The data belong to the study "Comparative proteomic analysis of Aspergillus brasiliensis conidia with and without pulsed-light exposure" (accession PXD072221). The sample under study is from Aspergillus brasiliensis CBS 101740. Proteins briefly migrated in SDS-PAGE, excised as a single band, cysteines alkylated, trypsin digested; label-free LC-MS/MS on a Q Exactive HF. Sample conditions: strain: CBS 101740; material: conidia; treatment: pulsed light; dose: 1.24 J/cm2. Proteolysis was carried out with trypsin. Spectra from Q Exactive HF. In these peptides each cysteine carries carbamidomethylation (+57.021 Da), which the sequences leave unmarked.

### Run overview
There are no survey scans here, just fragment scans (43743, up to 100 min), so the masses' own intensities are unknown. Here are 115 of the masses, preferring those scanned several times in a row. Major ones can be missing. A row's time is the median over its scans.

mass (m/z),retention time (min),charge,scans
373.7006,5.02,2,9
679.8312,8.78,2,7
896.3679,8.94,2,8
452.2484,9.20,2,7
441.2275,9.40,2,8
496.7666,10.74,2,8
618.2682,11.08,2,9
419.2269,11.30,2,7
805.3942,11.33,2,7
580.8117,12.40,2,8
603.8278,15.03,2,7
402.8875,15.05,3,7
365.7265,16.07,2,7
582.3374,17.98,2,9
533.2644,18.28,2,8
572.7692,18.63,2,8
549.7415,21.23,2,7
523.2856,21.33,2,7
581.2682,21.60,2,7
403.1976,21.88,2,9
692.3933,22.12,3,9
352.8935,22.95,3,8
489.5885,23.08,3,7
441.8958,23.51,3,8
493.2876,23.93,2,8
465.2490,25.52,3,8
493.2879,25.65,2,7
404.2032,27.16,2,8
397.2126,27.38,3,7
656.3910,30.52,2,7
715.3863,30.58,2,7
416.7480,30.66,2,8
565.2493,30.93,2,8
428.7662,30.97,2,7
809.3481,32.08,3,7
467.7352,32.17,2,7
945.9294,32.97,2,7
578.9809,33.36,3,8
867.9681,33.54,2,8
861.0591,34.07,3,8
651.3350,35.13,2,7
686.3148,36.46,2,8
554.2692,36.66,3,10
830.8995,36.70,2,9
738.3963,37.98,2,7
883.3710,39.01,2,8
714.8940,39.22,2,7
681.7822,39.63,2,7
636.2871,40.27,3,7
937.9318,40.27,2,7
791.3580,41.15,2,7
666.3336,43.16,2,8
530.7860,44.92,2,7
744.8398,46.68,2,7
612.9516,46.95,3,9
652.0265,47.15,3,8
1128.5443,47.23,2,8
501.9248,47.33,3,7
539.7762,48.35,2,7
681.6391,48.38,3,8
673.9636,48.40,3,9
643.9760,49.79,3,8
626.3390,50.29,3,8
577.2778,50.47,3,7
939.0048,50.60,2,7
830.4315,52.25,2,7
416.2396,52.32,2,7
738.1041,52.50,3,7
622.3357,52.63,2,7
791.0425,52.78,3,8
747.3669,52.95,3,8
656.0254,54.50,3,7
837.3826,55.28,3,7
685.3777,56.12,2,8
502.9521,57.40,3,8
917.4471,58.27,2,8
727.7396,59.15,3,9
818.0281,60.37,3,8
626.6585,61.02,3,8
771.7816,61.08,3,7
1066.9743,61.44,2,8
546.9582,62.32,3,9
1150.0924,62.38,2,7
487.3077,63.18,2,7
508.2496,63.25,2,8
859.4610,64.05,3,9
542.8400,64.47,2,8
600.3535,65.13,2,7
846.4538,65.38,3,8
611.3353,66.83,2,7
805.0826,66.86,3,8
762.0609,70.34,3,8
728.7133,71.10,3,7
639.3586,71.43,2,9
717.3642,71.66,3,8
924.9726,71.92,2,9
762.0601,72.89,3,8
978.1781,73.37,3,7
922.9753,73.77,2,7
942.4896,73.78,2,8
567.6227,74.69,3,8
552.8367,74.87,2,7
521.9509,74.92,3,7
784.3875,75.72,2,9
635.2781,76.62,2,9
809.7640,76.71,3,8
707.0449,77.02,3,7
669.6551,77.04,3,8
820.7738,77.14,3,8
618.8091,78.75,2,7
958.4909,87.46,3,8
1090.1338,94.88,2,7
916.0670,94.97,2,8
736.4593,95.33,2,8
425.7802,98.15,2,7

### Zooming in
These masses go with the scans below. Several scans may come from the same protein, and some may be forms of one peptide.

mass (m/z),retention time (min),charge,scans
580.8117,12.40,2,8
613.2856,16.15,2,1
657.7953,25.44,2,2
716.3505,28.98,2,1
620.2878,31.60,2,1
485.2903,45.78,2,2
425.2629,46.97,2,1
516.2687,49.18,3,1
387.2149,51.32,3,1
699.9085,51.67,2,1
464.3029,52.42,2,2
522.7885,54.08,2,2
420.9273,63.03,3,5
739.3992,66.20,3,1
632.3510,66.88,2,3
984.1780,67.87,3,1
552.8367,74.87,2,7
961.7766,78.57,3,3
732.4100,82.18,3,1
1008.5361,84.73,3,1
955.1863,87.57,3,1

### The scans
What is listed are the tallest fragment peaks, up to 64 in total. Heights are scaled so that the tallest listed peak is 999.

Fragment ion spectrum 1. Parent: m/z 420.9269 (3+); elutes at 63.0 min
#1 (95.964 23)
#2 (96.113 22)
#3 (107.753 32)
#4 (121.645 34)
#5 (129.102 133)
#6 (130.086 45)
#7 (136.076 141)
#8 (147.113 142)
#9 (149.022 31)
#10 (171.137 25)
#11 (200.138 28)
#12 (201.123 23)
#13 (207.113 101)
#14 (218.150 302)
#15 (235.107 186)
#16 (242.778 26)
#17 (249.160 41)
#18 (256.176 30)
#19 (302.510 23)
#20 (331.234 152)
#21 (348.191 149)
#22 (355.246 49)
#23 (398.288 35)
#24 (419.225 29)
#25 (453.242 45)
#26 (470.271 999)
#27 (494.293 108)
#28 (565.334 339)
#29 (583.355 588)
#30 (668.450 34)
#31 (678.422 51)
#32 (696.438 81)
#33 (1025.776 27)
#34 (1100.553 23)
Putative IDs: {"RVVDLIAYIAK": 0.99}
From: Glyceraldehyde-3-phosphate dehydrogenase (ASPBRDRAFT_196232, A0A1L9UKG1)
Assignments: 147.113: y1; 218.150: y2; 331.234: y3; 494.293: y4; 565.334: y5; 678.422: y6; 256.176: b2; 355.246: b3; 470.271: b4; 583.355: b5; 696.438: b6; 129.102: y1-H2O; 130.086: y1-NH3; 200.138: y2-H2O; 201.123: y2-NH3; 453.242: b4-NH3; 207.113: AY-CO internal; 235.107: AY internal; 348.191: IAY internal; 136.076: Y immonium

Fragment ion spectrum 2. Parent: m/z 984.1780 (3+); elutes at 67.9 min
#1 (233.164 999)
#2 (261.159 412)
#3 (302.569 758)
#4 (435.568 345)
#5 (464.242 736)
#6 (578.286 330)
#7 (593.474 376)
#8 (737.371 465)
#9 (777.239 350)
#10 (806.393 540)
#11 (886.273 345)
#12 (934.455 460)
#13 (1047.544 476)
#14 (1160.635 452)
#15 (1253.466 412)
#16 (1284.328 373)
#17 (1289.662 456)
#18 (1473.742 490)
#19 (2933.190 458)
Putative IDs: {"VGDVFDELIKEIDVSMENPARVVFAR isolated at M+2": 0.30}
From: Phosphoacetylglucosamine mutase (ASPBRDRAFT_629961, A0A1L9UG57), if the peptide is right
Assignments: 1289.662: y11; 1473.742: b13; 737.371: b13++

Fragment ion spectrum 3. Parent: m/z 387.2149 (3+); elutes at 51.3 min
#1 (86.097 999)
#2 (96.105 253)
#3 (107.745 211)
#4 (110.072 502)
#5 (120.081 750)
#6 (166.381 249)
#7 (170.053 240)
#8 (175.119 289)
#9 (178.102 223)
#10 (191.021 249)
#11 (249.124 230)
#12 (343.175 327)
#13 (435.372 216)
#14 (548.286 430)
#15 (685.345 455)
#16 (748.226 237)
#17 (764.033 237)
Putative IDs: {"LFTIHELMR": 0.90}
From: PCI domain-containing protein (ASPBRDRAFT_114670, A0A1L9V2S8)
Assignments: 175.119: y1; 548.286: y4; 685.345: y5; 343.175: y5++; 249.124: FT internal; 86.097: L/I immonium; 110.072: H immonium; 120.081: F immonium

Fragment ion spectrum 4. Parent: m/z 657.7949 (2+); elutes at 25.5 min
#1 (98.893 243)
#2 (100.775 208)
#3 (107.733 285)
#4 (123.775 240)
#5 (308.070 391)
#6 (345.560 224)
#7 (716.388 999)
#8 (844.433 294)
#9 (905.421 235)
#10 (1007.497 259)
Putative IDs: {"CM[Oxidation]YQPLTTER": 0.60}
From: AB hydrolase-1 domain-containing protein (ASPBRDRAFT_45142, A0A1L9UDX2), if the peptide is right
Assignments: 716.388: y6; 1007.497: y8; 308.070: b2

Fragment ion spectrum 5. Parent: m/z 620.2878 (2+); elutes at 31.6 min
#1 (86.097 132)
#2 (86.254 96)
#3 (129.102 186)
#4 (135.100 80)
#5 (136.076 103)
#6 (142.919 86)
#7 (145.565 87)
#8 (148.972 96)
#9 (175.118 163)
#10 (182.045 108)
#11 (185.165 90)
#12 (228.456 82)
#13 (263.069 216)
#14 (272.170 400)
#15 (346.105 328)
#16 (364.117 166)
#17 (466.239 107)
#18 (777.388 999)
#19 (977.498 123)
Putative IDs: {"DM[Oxidation]TVPVDYQR": 0.99}
From: AB hydrolase-1 domain-containing protein (ASPBRDRAFT_45142, A0A1L9UDX2)
Assignments: 175.118: y1; 466.239: y3; 777.388: y6; 977.498: y8; 263.069: b2; 364.117: b3; 346.105: b3-H2O; 136.076: Y immonium

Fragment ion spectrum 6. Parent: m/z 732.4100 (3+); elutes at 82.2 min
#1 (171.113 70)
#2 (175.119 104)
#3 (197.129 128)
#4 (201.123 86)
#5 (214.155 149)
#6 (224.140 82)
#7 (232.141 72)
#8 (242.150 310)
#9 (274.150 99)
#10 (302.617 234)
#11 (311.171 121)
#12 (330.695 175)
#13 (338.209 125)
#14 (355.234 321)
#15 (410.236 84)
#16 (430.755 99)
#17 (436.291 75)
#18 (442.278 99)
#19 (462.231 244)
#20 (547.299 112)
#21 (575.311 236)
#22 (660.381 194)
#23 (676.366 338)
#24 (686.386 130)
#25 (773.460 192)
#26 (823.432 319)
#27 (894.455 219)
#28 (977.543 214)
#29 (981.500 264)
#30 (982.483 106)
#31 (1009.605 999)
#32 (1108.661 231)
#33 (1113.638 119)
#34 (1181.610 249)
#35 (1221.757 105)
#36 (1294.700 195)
Putative IDs: {"AGLPGGVVHLISLSAFTITEGR": 0.99}
From: AB hydrolase-1 domain-containing protein (ASPBRDRAFT_45142, A0A1L9UDX2)
Assignments: 175.119: y1; 232.141: y2; 462.231: y4; 575.311: y5; 676.366: y6; 823.432: y7; 981.500: y9; 1181.610: y11; 1294.700: y12; 977.543: y19++; 242.150: b3; 224.140: b3-H2O; 214.155: a3; 171.113: GL internal; 201.123: IS internal; 311.171: PGGV internal; 547.299: PGGVVH internal

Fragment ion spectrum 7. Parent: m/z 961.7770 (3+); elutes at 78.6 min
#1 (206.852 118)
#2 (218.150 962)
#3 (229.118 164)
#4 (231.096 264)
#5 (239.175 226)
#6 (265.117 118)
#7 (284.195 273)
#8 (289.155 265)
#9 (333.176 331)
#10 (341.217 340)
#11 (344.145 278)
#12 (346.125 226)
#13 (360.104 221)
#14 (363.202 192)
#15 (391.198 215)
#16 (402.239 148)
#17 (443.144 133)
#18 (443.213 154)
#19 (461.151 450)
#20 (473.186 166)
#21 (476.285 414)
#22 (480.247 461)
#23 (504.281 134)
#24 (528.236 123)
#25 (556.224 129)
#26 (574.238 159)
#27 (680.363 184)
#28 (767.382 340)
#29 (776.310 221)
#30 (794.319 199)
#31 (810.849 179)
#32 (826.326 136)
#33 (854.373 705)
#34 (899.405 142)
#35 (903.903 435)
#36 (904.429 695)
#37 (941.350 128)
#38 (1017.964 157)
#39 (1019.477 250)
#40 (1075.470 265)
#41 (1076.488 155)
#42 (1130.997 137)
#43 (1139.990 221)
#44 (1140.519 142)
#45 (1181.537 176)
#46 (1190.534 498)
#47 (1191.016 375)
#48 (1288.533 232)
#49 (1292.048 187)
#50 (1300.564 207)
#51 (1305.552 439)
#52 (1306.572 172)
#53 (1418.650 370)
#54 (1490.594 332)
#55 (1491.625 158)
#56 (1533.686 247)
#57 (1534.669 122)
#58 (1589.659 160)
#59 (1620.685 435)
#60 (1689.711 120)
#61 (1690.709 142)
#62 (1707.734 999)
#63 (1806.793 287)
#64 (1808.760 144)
Putative IDs: {"GILGYTEDDIVSSDLNGDDHSSIFDAK": 0.99}
From: Glyceraldehyde-3-phosphate dehydrogenase (ASPBRDRAFT_196232, A0A1L9UKG1)
Assignments: 218.150: y2; 333.176: y3; 480.247: y4; 680.363: y6; 767.382: y7; 1019.477: y9; 1305.552: y12; 1418.650: y13; 1533.686: y14; 1620.685: y15; 810.849: y15++; 1707.734: y16; 854.373: y16++; 1806.793: y17; 903.903: y17++; 1017.964: y19++; 1075.470: y20++; 1139.990: y21++; 1190.534: y22++; 1300.564: y24++; 284.195: b3; 341.217: b4; 504.281: b5; 1288.533: y12-NH3; 1689.711: y16-H2O; 1690.709: y16-NH3; 1130.997: y21-H2O++; 1181.537: y22-H2O++; 1292.048: y24-NH3++; 476.285: a5; 229.118: DI internal; 231.096: TE internal; 265.117: YT internal; 344.145: DDI internal; 346.125: TED internal; 360.104: EDD internal; 443.213: DDIV internal; 461.151: TEDD internal; 473.186: EDDI internal

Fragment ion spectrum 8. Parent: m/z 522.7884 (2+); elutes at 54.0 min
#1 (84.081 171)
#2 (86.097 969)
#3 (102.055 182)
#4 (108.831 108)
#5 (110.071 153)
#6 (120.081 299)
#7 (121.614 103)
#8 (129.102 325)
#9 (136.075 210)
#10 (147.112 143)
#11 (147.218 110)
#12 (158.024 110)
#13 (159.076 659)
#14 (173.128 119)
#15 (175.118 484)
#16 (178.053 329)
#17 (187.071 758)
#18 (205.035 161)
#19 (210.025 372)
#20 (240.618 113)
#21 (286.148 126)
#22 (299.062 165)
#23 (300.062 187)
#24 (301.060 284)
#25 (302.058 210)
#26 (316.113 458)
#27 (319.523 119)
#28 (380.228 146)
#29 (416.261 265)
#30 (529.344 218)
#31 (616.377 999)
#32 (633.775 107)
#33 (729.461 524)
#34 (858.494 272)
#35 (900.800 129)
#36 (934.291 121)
Putative IDs: {"DAELSLLQR": 0.99}
From: Pentafunctional AROM polypeptide (ASPBRDRAFT_506980, A0A1L9UP61)
Assignments: 175.118: y1; 416.261: y3; 529.344: y4; 616.377: y5; 729.461: y6; 187.071: b2; 316.113: b3; 286.148: y2-NH3; 159.076: a2; 86.097: L/I immonium; 102.055: E immonium

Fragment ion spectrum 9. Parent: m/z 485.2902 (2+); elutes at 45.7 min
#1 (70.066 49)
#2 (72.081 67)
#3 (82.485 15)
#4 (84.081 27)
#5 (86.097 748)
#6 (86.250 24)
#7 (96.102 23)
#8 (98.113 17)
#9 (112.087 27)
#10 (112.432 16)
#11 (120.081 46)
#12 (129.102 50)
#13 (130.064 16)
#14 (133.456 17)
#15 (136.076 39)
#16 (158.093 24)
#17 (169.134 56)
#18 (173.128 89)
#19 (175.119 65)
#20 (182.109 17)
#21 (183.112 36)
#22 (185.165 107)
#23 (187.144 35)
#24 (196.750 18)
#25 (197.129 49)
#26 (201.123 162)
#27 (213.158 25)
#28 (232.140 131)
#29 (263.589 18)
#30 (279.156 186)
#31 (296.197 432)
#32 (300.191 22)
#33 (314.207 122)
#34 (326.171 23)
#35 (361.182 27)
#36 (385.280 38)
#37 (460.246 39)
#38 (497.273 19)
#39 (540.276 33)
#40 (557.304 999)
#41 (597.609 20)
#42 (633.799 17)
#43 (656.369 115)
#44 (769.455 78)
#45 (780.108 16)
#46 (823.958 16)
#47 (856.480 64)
Putative IDs: {"LSLVPVEGR": 0.99}
From: PCI domain-containing protein (ASPBRDRAFT_114670, A0A1L9V2S8)
Assignments: 175.119: y1; 232.140: y2; 361.182: y3; 460.246: y4; 557.304: y5; 279.156: y5++; 656.369: y6; 769.455: y7; 856.480: y8; 201.123: b2; 314.207: b3; 158.093: y1-NH3; 540.276: y5-NH3; 183.112: b2-H2O; 296.197: b3-H2O; 173.128: a2; 169.134: VP-CO internal; 185.165: LV-CO internal; 197.129: VP internal; 213.158: LV internal; 300.191: SLV internal; 326.171: PVE internal; 70.066: P immonium; 72.081: V immonium; 86.097: L/I immonium; 112.087: R-NH3 immonium

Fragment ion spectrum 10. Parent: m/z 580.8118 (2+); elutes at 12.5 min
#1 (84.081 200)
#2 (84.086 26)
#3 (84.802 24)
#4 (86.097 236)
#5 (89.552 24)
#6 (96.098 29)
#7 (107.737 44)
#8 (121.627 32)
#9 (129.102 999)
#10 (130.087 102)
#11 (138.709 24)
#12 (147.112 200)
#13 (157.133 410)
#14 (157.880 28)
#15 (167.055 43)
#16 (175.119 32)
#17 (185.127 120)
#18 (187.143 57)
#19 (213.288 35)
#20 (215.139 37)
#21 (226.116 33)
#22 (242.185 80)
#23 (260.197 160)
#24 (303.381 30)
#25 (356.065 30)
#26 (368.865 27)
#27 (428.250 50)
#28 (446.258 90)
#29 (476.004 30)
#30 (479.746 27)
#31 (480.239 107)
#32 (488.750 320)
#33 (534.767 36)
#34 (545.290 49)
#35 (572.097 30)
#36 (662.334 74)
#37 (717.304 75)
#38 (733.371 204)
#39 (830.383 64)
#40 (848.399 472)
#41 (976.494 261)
Putative IDs: {"ALKDASEGELK": 0.99}
From: Glyceraldehyde-3-phosphate dehydrogenase (ASPBRDRAFT_196232, A0A1L9UKG1)
Assignments: 147.112: y1; 260.197: y2; 446.258: y4; 662.334: y6; 733.371: y7; 848.399: y8; 976.494: y9; 488.750: y9++; 545.290: y10++; 185.127: b2; 428.250: b4; 129.102: y1-H2O; 130.087: y1-NH3; 242.185: y2-H2O; 830.383: y8-H2O; 479.746: y9-H2O++; 480.239: y9-NH3++; 157.133: a2; 84.081: K-NH3 immonium; 86.097: L/I immonium

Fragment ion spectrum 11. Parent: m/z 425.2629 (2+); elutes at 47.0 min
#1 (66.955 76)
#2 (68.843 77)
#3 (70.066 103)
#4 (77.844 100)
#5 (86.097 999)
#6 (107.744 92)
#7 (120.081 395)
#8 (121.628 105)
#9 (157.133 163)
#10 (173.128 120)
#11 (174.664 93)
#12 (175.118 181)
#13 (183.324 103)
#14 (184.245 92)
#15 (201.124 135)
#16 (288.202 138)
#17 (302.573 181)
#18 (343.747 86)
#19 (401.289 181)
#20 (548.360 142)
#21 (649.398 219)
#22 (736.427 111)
Putative IDs: {"LSTFIIR": 0.99}
From: W2 domain-containing protein (ASPBRDRAFT_136036, A0A1L9U6M1)
Assignments: 175.118: y1; 288.202: y2; 401.289: y3; 548.360: y4; 649.398: y5; 736.427: y6; 201.124: b2; 173.128: a2; 86.097: L/I immonium; 120.081: F immonium

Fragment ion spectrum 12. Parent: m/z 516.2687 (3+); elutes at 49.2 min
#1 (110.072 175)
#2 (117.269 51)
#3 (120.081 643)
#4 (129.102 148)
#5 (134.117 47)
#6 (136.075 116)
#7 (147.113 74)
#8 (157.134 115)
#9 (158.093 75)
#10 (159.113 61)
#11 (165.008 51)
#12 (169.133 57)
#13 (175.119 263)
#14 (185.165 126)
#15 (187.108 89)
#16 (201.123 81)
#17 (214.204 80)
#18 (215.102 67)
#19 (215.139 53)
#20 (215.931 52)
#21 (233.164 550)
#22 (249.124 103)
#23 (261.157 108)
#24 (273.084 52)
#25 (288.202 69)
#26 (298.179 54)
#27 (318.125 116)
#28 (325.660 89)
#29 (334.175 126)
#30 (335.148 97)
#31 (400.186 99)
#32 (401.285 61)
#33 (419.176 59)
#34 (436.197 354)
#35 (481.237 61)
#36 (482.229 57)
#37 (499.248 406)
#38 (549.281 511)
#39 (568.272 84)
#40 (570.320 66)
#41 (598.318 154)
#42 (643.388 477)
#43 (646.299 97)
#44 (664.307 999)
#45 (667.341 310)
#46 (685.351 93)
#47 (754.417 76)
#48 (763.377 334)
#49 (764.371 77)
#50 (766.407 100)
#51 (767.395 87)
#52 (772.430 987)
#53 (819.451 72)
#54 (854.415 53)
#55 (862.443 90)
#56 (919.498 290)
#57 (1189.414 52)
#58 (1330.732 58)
Putative IDs: {"VPTSNVSVVDLTCR": 0.99}
From: Glyceraldehyde-3-phosphate dehydrogenase (ASPBRDRAFT_196232, A0A1L9UKG1)
Assignments: 175.119: y1; 335.148: y2; 436.197: y3; 549.281: y4; 664.307: y5; 763.377: y6; 862.443: y7; 298.179: b3; 499.248: b5; 598.318: b6; 685.351: b7; 158.093: y1-NH3; 318.125: y2-NH3; 646.299: y5-H2O; 481.237: b5-H2O; 482.229: b5-NH3; 667.341: b7-H2O; 766.407: b8-H2O; 767.395: b8-NH3; 169.133: a2; 570.320: a6; 159.113: VS-CO internal; 187.108: VS internal; 215.102: VD internal; 215.139: LT internal

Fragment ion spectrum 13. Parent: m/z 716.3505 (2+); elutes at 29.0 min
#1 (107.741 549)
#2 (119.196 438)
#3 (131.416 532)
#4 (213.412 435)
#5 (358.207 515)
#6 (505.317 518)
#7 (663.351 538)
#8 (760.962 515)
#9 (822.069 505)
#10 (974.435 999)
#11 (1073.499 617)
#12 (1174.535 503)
Putative IDs: {"GSLTVDCANGVGGPK": 0.90}
From: Phosphoacetylglucosamine mutase (ASPBRDRAFT_629961, A0A1L9UG57)
Assignments: 358.207: y4; 974.435: y10; 1073.499: y11; 1174.535: y12

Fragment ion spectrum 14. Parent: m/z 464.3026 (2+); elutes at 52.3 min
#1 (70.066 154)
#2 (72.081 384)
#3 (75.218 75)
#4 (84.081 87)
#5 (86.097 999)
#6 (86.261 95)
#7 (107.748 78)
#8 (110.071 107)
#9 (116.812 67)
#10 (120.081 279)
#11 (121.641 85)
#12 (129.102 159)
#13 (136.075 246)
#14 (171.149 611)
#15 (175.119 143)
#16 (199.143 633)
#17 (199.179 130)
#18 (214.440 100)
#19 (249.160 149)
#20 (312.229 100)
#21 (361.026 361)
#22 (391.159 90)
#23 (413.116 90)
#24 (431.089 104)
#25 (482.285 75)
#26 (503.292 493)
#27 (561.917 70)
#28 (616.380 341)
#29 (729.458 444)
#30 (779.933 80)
Putative IDs: {"VVLLSAIGR": 0.98}
From: Pentafunctional AROM polypeptide (ASPBRDRAFT_506980, A0A1L9UP61)
Assignments: 175.119: y1; 503.292: y5; 616.380: y6; 729.458: y7; 199.143: b2; 312.229: b3; 171.149: a2; 72.081: V immonium; 86.097: L/I immonium

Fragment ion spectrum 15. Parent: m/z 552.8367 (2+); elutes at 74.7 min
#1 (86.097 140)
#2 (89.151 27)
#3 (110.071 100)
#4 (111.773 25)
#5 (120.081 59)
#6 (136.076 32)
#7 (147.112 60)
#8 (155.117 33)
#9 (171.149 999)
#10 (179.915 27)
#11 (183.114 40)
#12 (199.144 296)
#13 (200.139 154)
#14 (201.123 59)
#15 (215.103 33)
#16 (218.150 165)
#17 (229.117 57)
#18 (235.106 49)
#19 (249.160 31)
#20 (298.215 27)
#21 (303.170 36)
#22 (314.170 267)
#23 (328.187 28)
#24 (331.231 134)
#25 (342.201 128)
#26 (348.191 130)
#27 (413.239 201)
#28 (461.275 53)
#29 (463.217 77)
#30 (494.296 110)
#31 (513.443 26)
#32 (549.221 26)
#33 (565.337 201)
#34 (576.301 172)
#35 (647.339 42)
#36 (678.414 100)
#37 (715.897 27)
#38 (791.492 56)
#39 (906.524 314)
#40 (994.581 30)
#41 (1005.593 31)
Compared with scan 1, this peptide measures about 156.10 Da lighter. Shared peaks include that scan's y1, y2, y3, y4, y5 and y6. Moved by the same mass: scan 1's b3 to 199.144 (b2 here), b4 to 314.170 (b3 here).
Putative IDs: {"VVDLIAYIAK": 0.99}
From: Glyceraldehyde-3-phosphate dehydrogenase (ASPBRDRAFT_196232, A0A1L9UKG1)
Assignments: 147.112: y1; 218.150: y2; 331.231: y3; 494.296: y4; 565.337: y5; 678.414: y6; 791.492: y7; 906.524: y8; 1005.593: y9; 199.144: b2; 314.170: b3; 200.139: y2-H2O; 201.123: y2-NH3; 171.149: a2; 215.103: VD internal; 229.117: DL internal; 235.106: AY internal; 328.187: VDL internal; 342.201: DLI internal; 348.191: IAY internal; 413.239: DLIA internal; 461.275: LIAY internal; 86.097: L/I immonium; 136.076: Y immonium

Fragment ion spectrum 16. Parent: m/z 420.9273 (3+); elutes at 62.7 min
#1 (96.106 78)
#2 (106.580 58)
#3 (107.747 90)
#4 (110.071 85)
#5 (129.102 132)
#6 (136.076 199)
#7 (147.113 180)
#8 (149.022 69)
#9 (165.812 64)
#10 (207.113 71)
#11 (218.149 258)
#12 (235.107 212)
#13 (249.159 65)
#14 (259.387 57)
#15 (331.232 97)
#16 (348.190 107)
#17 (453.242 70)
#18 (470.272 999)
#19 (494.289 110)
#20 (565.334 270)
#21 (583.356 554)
Same precursor as scan 1 and at about the same time. Recurring here: scan 1's b4, b5, y1, y2, y3 and y5.
Putative IDs: {"RVVDLIAYIAK": 0.99}
From: Glyceraldehyde-3-phosphate dehydrogenase (ASPBRDRAFT_196232, A0A1L9UKG1)
Assignments: 147.113: y1; 218.149: y2; 331.232: y3; 565.334: y5; 470.272: b4; 583.356: b5; 129.102: y1-H2O; 453.242: b4-NH3; 207.113: AY-CO internal; 235.107: AY internal; 348.190: IAY internal; 136.076: Y immonium

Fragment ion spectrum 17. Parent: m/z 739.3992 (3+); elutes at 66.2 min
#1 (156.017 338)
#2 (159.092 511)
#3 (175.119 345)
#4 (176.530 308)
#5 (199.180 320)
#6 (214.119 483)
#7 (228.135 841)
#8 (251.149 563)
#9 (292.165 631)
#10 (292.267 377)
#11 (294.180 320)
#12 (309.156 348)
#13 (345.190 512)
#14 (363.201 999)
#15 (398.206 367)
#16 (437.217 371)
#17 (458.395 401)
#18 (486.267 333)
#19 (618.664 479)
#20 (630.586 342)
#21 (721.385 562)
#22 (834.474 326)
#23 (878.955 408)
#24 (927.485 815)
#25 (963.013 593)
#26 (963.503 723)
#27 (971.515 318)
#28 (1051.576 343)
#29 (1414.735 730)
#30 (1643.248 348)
Putative IDs: none found

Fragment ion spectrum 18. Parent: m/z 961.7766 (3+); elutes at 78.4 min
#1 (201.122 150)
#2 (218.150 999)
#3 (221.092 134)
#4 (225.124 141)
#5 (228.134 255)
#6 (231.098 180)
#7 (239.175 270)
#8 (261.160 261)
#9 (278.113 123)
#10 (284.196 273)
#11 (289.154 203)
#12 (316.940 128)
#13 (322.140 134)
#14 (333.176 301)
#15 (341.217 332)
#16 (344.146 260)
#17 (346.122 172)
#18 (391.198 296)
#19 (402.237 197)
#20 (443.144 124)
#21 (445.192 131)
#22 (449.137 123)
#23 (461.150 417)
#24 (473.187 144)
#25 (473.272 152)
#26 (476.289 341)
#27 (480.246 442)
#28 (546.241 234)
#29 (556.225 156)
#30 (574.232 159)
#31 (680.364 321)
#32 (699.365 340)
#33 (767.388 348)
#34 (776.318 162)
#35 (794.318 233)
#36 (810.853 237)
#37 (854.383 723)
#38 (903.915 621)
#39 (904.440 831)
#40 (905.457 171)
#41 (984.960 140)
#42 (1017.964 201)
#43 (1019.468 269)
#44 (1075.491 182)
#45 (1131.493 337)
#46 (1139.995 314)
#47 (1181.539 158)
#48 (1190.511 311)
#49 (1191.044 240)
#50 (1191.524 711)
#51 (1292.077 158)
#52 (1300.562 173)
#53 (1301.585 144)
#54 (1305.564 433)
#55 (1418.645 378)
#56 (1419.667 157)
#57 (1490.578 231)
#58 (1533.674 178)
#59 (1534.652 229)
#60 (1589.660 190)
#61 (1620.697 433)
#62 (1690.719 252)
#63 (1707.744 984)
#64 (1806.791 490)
The same precursor as scan 7 and at about the same time. Shared peaks include that scan's y16++, y17, y17++, y19++, y20++, y21++, y22++ and y24++.
Putative IDs: {"GILGYTEDDIVSSDLNGDDHSSIFDAK": 0.99}
From: Glyceraldehyde-3-phosphate dehydrogenase (ASPBRDRAFT_196232, A0A1L9UKG1)
Assignments: 218.150: y2; 333.176: y3; 480.246: y4; 680.364: y6; 767.388: y7; 904.440: y8; 1019.468: y9; 1191.524: y11; 1305.564: y12; 1418.645: y13; 1533.674: y14; 1620.697: y15; 810.853: y15++; 1707.744: y16; 854.383: y16++; 1806.791: y17; 903.915: y17++; 1017.964: y19++; 1075.491: y20++; 1139.995: y21++; 1190.511: y22++; 1300.562: y24++; 284.196: b3; 341.217: b4; 201.122: y2-NH3; 1690.719: y16-NH3; 1131.493: y21-NH3++; 1181.539: y22-H2O++; 1292.077: y24-NH3++; 221.092: GY internal; 228.134: LN internal; 231.098: TE internal; 261.160: IF internal; 322.140: GYT internal; 344.146: DDI internal; 346.122: TED internal; 461.150: TEDD internal; 473.187: EDDI internal

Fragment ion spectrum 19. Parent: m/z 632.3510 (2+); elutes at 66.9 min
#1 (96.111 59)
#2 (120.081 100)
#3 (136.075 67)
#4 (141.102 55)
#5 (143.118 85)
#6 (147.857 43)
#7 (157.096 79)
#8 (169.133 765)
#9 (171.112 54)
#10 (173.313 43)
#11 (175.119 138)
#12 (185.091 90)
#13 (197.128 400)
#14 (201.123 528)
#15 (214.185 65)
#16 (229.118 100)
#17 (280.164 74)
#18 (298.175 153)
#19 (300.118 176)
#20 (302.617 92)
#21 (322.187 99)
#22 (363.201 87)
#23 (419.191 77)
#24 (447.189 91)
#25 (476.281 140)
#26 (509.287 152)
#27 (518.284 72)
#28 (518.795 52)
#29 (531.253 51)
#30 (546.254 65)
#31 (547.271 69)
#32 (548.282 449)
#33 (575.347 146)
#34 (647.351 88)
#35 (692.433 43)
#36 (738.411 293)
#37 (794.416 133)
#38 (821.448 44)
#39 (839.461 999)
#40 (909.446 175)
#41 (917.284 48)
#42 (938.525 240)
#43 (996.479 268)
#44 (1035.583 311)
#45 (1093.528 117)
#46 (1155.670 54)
Putative IDs: {"DIPVTYVLSTR": 0.99}
From: AB hydrolase-1 domain-containing protein (ASPBRDRAFT_45142, A0A1L9UDX2)
Assignments: 175.119: y1; 363.201: y3; 476.281: y4; 575.347: y5; 738.411: y6; 839.461: y7; 938.525: y8; 1035.583: y9; 229.118: b2; 821.448: y7-H2O; 509.287: y9-H2O++; 201.123: a2; 298.175: a3; 169.133: PV-CO internal; 197.128: PV internal; 136.075: Y immonium
Further peaks fit a co-eluting peptide: VAPSDFVPEFR (2+, m/z 632.32): 171.112: b2; 322.187: y2; 548.282: y4; 647.351: y5; 794.416: y6; 909.446: y7; 996.479: y8; 1093.528: y9

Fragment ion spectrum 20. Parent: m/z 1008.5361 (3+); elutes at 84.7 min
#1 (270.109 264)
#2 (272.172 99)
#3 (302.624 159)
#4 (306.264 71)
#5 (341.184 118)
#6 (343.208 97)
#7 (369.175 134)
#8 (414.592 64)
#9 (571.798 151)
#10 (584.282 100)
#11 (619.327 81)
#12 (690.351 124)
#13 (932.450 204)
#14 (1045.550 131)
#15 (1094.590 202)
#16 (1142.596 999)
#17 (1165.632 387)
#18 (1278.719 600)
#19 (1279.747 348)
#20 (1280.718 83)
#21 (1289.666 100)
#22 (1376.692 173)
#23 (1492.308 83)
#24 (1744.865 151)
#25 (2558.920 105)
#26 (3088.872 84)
Putative IDs: {"ALINVALDHFAIPGDVSFPLNQAFEAPR isolated at M+1": 0.90}
From: Actin-related protein 2/3 complex subunit 3 (ASPBRDRAFT_196255, A0A1L9UKH4)
Assignments: 272.172: y2; 343.208: y3; 619.327: y5; 690.351: y6; 932.450: y8; 1045.550: y9; 1142.596: y10; 571.798: y10++; 1289.666: y11; 1376.692: y12; 1744.865: y16; 1094.590: b10; 1165.632: b11; 1278.719: b12; 270.109: PGD internal; 369.175: PGDV internal

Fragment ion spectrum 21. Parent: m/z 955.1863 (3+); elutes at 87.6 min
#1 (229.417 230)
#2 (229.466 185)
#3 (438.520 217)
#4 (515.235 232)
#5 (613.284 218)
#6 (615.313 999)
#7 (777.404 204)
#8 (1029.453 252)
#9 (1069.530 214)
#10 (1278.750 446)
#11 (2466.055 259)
Putative IDs: {"M[Oxidation]VDPEENVVLTQVIPLIVQIPNQEK isolated at M+2": 0.60}
From: Importin N-terminal domain-containing protein (ASPBRDRAFT_123153, A0A1L9UL21), if the peptide is right
Assignments: 615.313: y5; 1278.750: y11; 1029.453: b9

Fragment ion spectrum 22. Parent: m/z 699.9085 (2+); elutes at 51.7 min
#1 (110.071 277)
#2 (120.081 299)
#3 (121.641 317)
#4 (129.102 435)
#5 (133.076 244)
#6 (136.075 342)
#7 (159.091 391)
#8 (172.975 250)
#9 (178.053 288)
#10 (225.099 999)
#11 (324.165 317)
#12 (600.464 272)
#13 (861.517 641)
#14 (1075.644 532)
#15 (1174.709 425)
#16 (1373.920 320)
Putative IDs: {"SHVTLPVIYTIR": 0.90}
From: Pentafunctional AROM polypeptide (ASPBRDRAFT_506980, A0A1L9UP61)
Assignments: 861.517: y7; 1075.644: y9; 1174.709: y10; 225.099: b2; 324.165: b3; 110.071: H immonium; 136.075: Y immonium

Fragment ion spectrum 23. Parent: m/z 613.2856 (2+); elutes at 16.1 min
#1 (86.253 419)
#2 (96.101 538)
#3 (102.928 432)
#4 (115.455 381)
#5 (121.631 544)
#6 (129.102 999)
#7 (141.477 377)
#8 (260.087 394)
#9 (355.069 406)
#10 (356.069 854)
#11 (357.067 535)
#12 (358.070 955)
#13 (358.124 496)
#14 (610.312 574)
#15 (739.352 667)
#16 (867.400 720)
Putative IDs: {"DSGVQECFKR": 0.90}
From: Guanine nucleotide-binding protein subunit alpha (ASPBRDRAFT_509360, A0A1L9UPM5)
Assignments: 610.312: y4; 739.352: y5; 867.400: y6; 260.087: b3

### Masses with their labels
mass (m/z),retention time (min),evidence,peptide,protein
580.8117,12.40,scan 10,ALKDASEGELK,Glyceraldehyde-3-phosphate dehydrogenase (A0A1L9UKG1)
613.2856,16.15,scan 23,DSGVQECFKR,Guanine nucleotide-binding protein subunit alpha (A0A1L9UPM5)
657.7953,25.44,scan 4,CM[Oxidation]YQPLTTER (uncertain),"AB hydrolase-1 domain-containing protein (A0A1L9UDX2), if the peptide is right"
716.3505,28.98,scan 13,GSLTVDCANGVGGPK,Phosphoacetylglucosamine mutase (A0A1L9UG57)
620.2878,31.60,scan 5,DM[Oxidation]TVPVDYQR,AB hydrolase-1 domain-containing protein (A0A1L9UDX2)
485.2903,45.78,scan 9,LSLVPVEGR,PCI domain-containing protein (A0A1L9V2S8)
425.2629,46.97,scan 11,LSTFIIR,W2 domain-containing protein (A0A1L9U6M1)
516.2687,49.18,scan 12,VPTSNVSVVDLTCR,Glyceraldehyde-3-phosphate dehydrogenase (A0A1L9UKG1)
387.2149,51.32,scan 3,LFTIHELMR,PCI domain-containing protein (A0A1L9V2S8)
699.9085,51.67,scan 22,SHVTLPVIYTIR,Pentafunctional AROM polypeptide (A0A1L9UP61)
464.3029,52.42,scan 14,VVLLSAIGR,Pentafunctional AROM polypeptide (A0A1L9UP61)
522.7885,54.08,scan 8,DAELSLLQR,Pentafunctional AROM polypeptide (A0A1L9UP61)
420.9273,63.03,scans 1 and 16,RVVDLIAYIAK,Glyceraldehyde-3-phosphate dehydrogenase (A0A1L9UKG1)
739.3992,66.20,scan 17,no label,-
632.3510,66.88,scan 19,DIPVTYVLSTR,AB hydrolase-1 domain-containing protein (A0A1L9UDX2)
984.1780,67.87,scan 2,VGDVFDELIKEIDVSMENPARVVFAR isolated at M+2 (only a guess),"Phosphoacetylglucosamine mutase (A0A1L9UG57), if the peptide is right"
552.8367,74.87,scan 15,VVDLIAYIAK,Glyceraldehyde-3-phosphate dehydrogenase (A0A1L9UKG1)
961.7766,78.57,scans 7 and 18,GILGYTEDDIVSSDLNGDDHSSIFDAK,Glyceraldehyde-3-phosphate dehydrogenase (A0A1L9UKG1)
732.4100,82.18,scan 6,AGLPGGVVHLISLSAFTITEGR,AB hydrolase-1 domain-containing protein (A0A1L9UDX2)
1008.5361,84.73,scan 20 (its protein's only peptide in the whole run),ALINVALDHFAIPGDVSFPLNQAFEAPR isolated at M+1,Actin-related protein 2/3 complex subunit 3 (A0A1L9UKH4) (rests on one peptide)
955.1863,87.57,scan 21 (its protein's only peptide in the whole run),M[Oxidation]VDPEENVVLTQVIPLIVQIPNQEK isolated at M+2 (uncertain),"Importin N-terminal domain-containing protein (A0A1L9UL21), if the peptide is right (rests on one peptide)"

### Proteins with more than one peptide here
- Scans 1, 7, 10, 12, 15, 16 and 18: 5 peptides of Glyceraldehyde-3-phosphate dehydrogenase (ASPBRDRAFT_196232, A0A1L9UKG1). These scans cover residues 234-247, 260-297 and 322-332 of its 336 residues.
- Scans 3 and 9: 2 peptides of PCI domain-containing protein (ASPBRDRAFT_114670, A0A1L9V2S8). These scans cover residues 320-328 and 332-340 of its 488 residues.
- Scans 5, 6 and 19: 3 peptides of AB hydrolase-1 domain-containing protein (ASPBRDRAFT_45142, A0A1L9UDX2). These scans cover residues 102-123 and 199-219 of its 265 residues. Scan 4 may belong here too.
- Scans 8, 14 and 22: 3 peptides of Pentafunctional AROM polypeptide (ASPBRDRAFT_506980, A0A1L9UP61). These scans cover residues 366-374, 922-930 and 1111-1122 of its 1588 residues.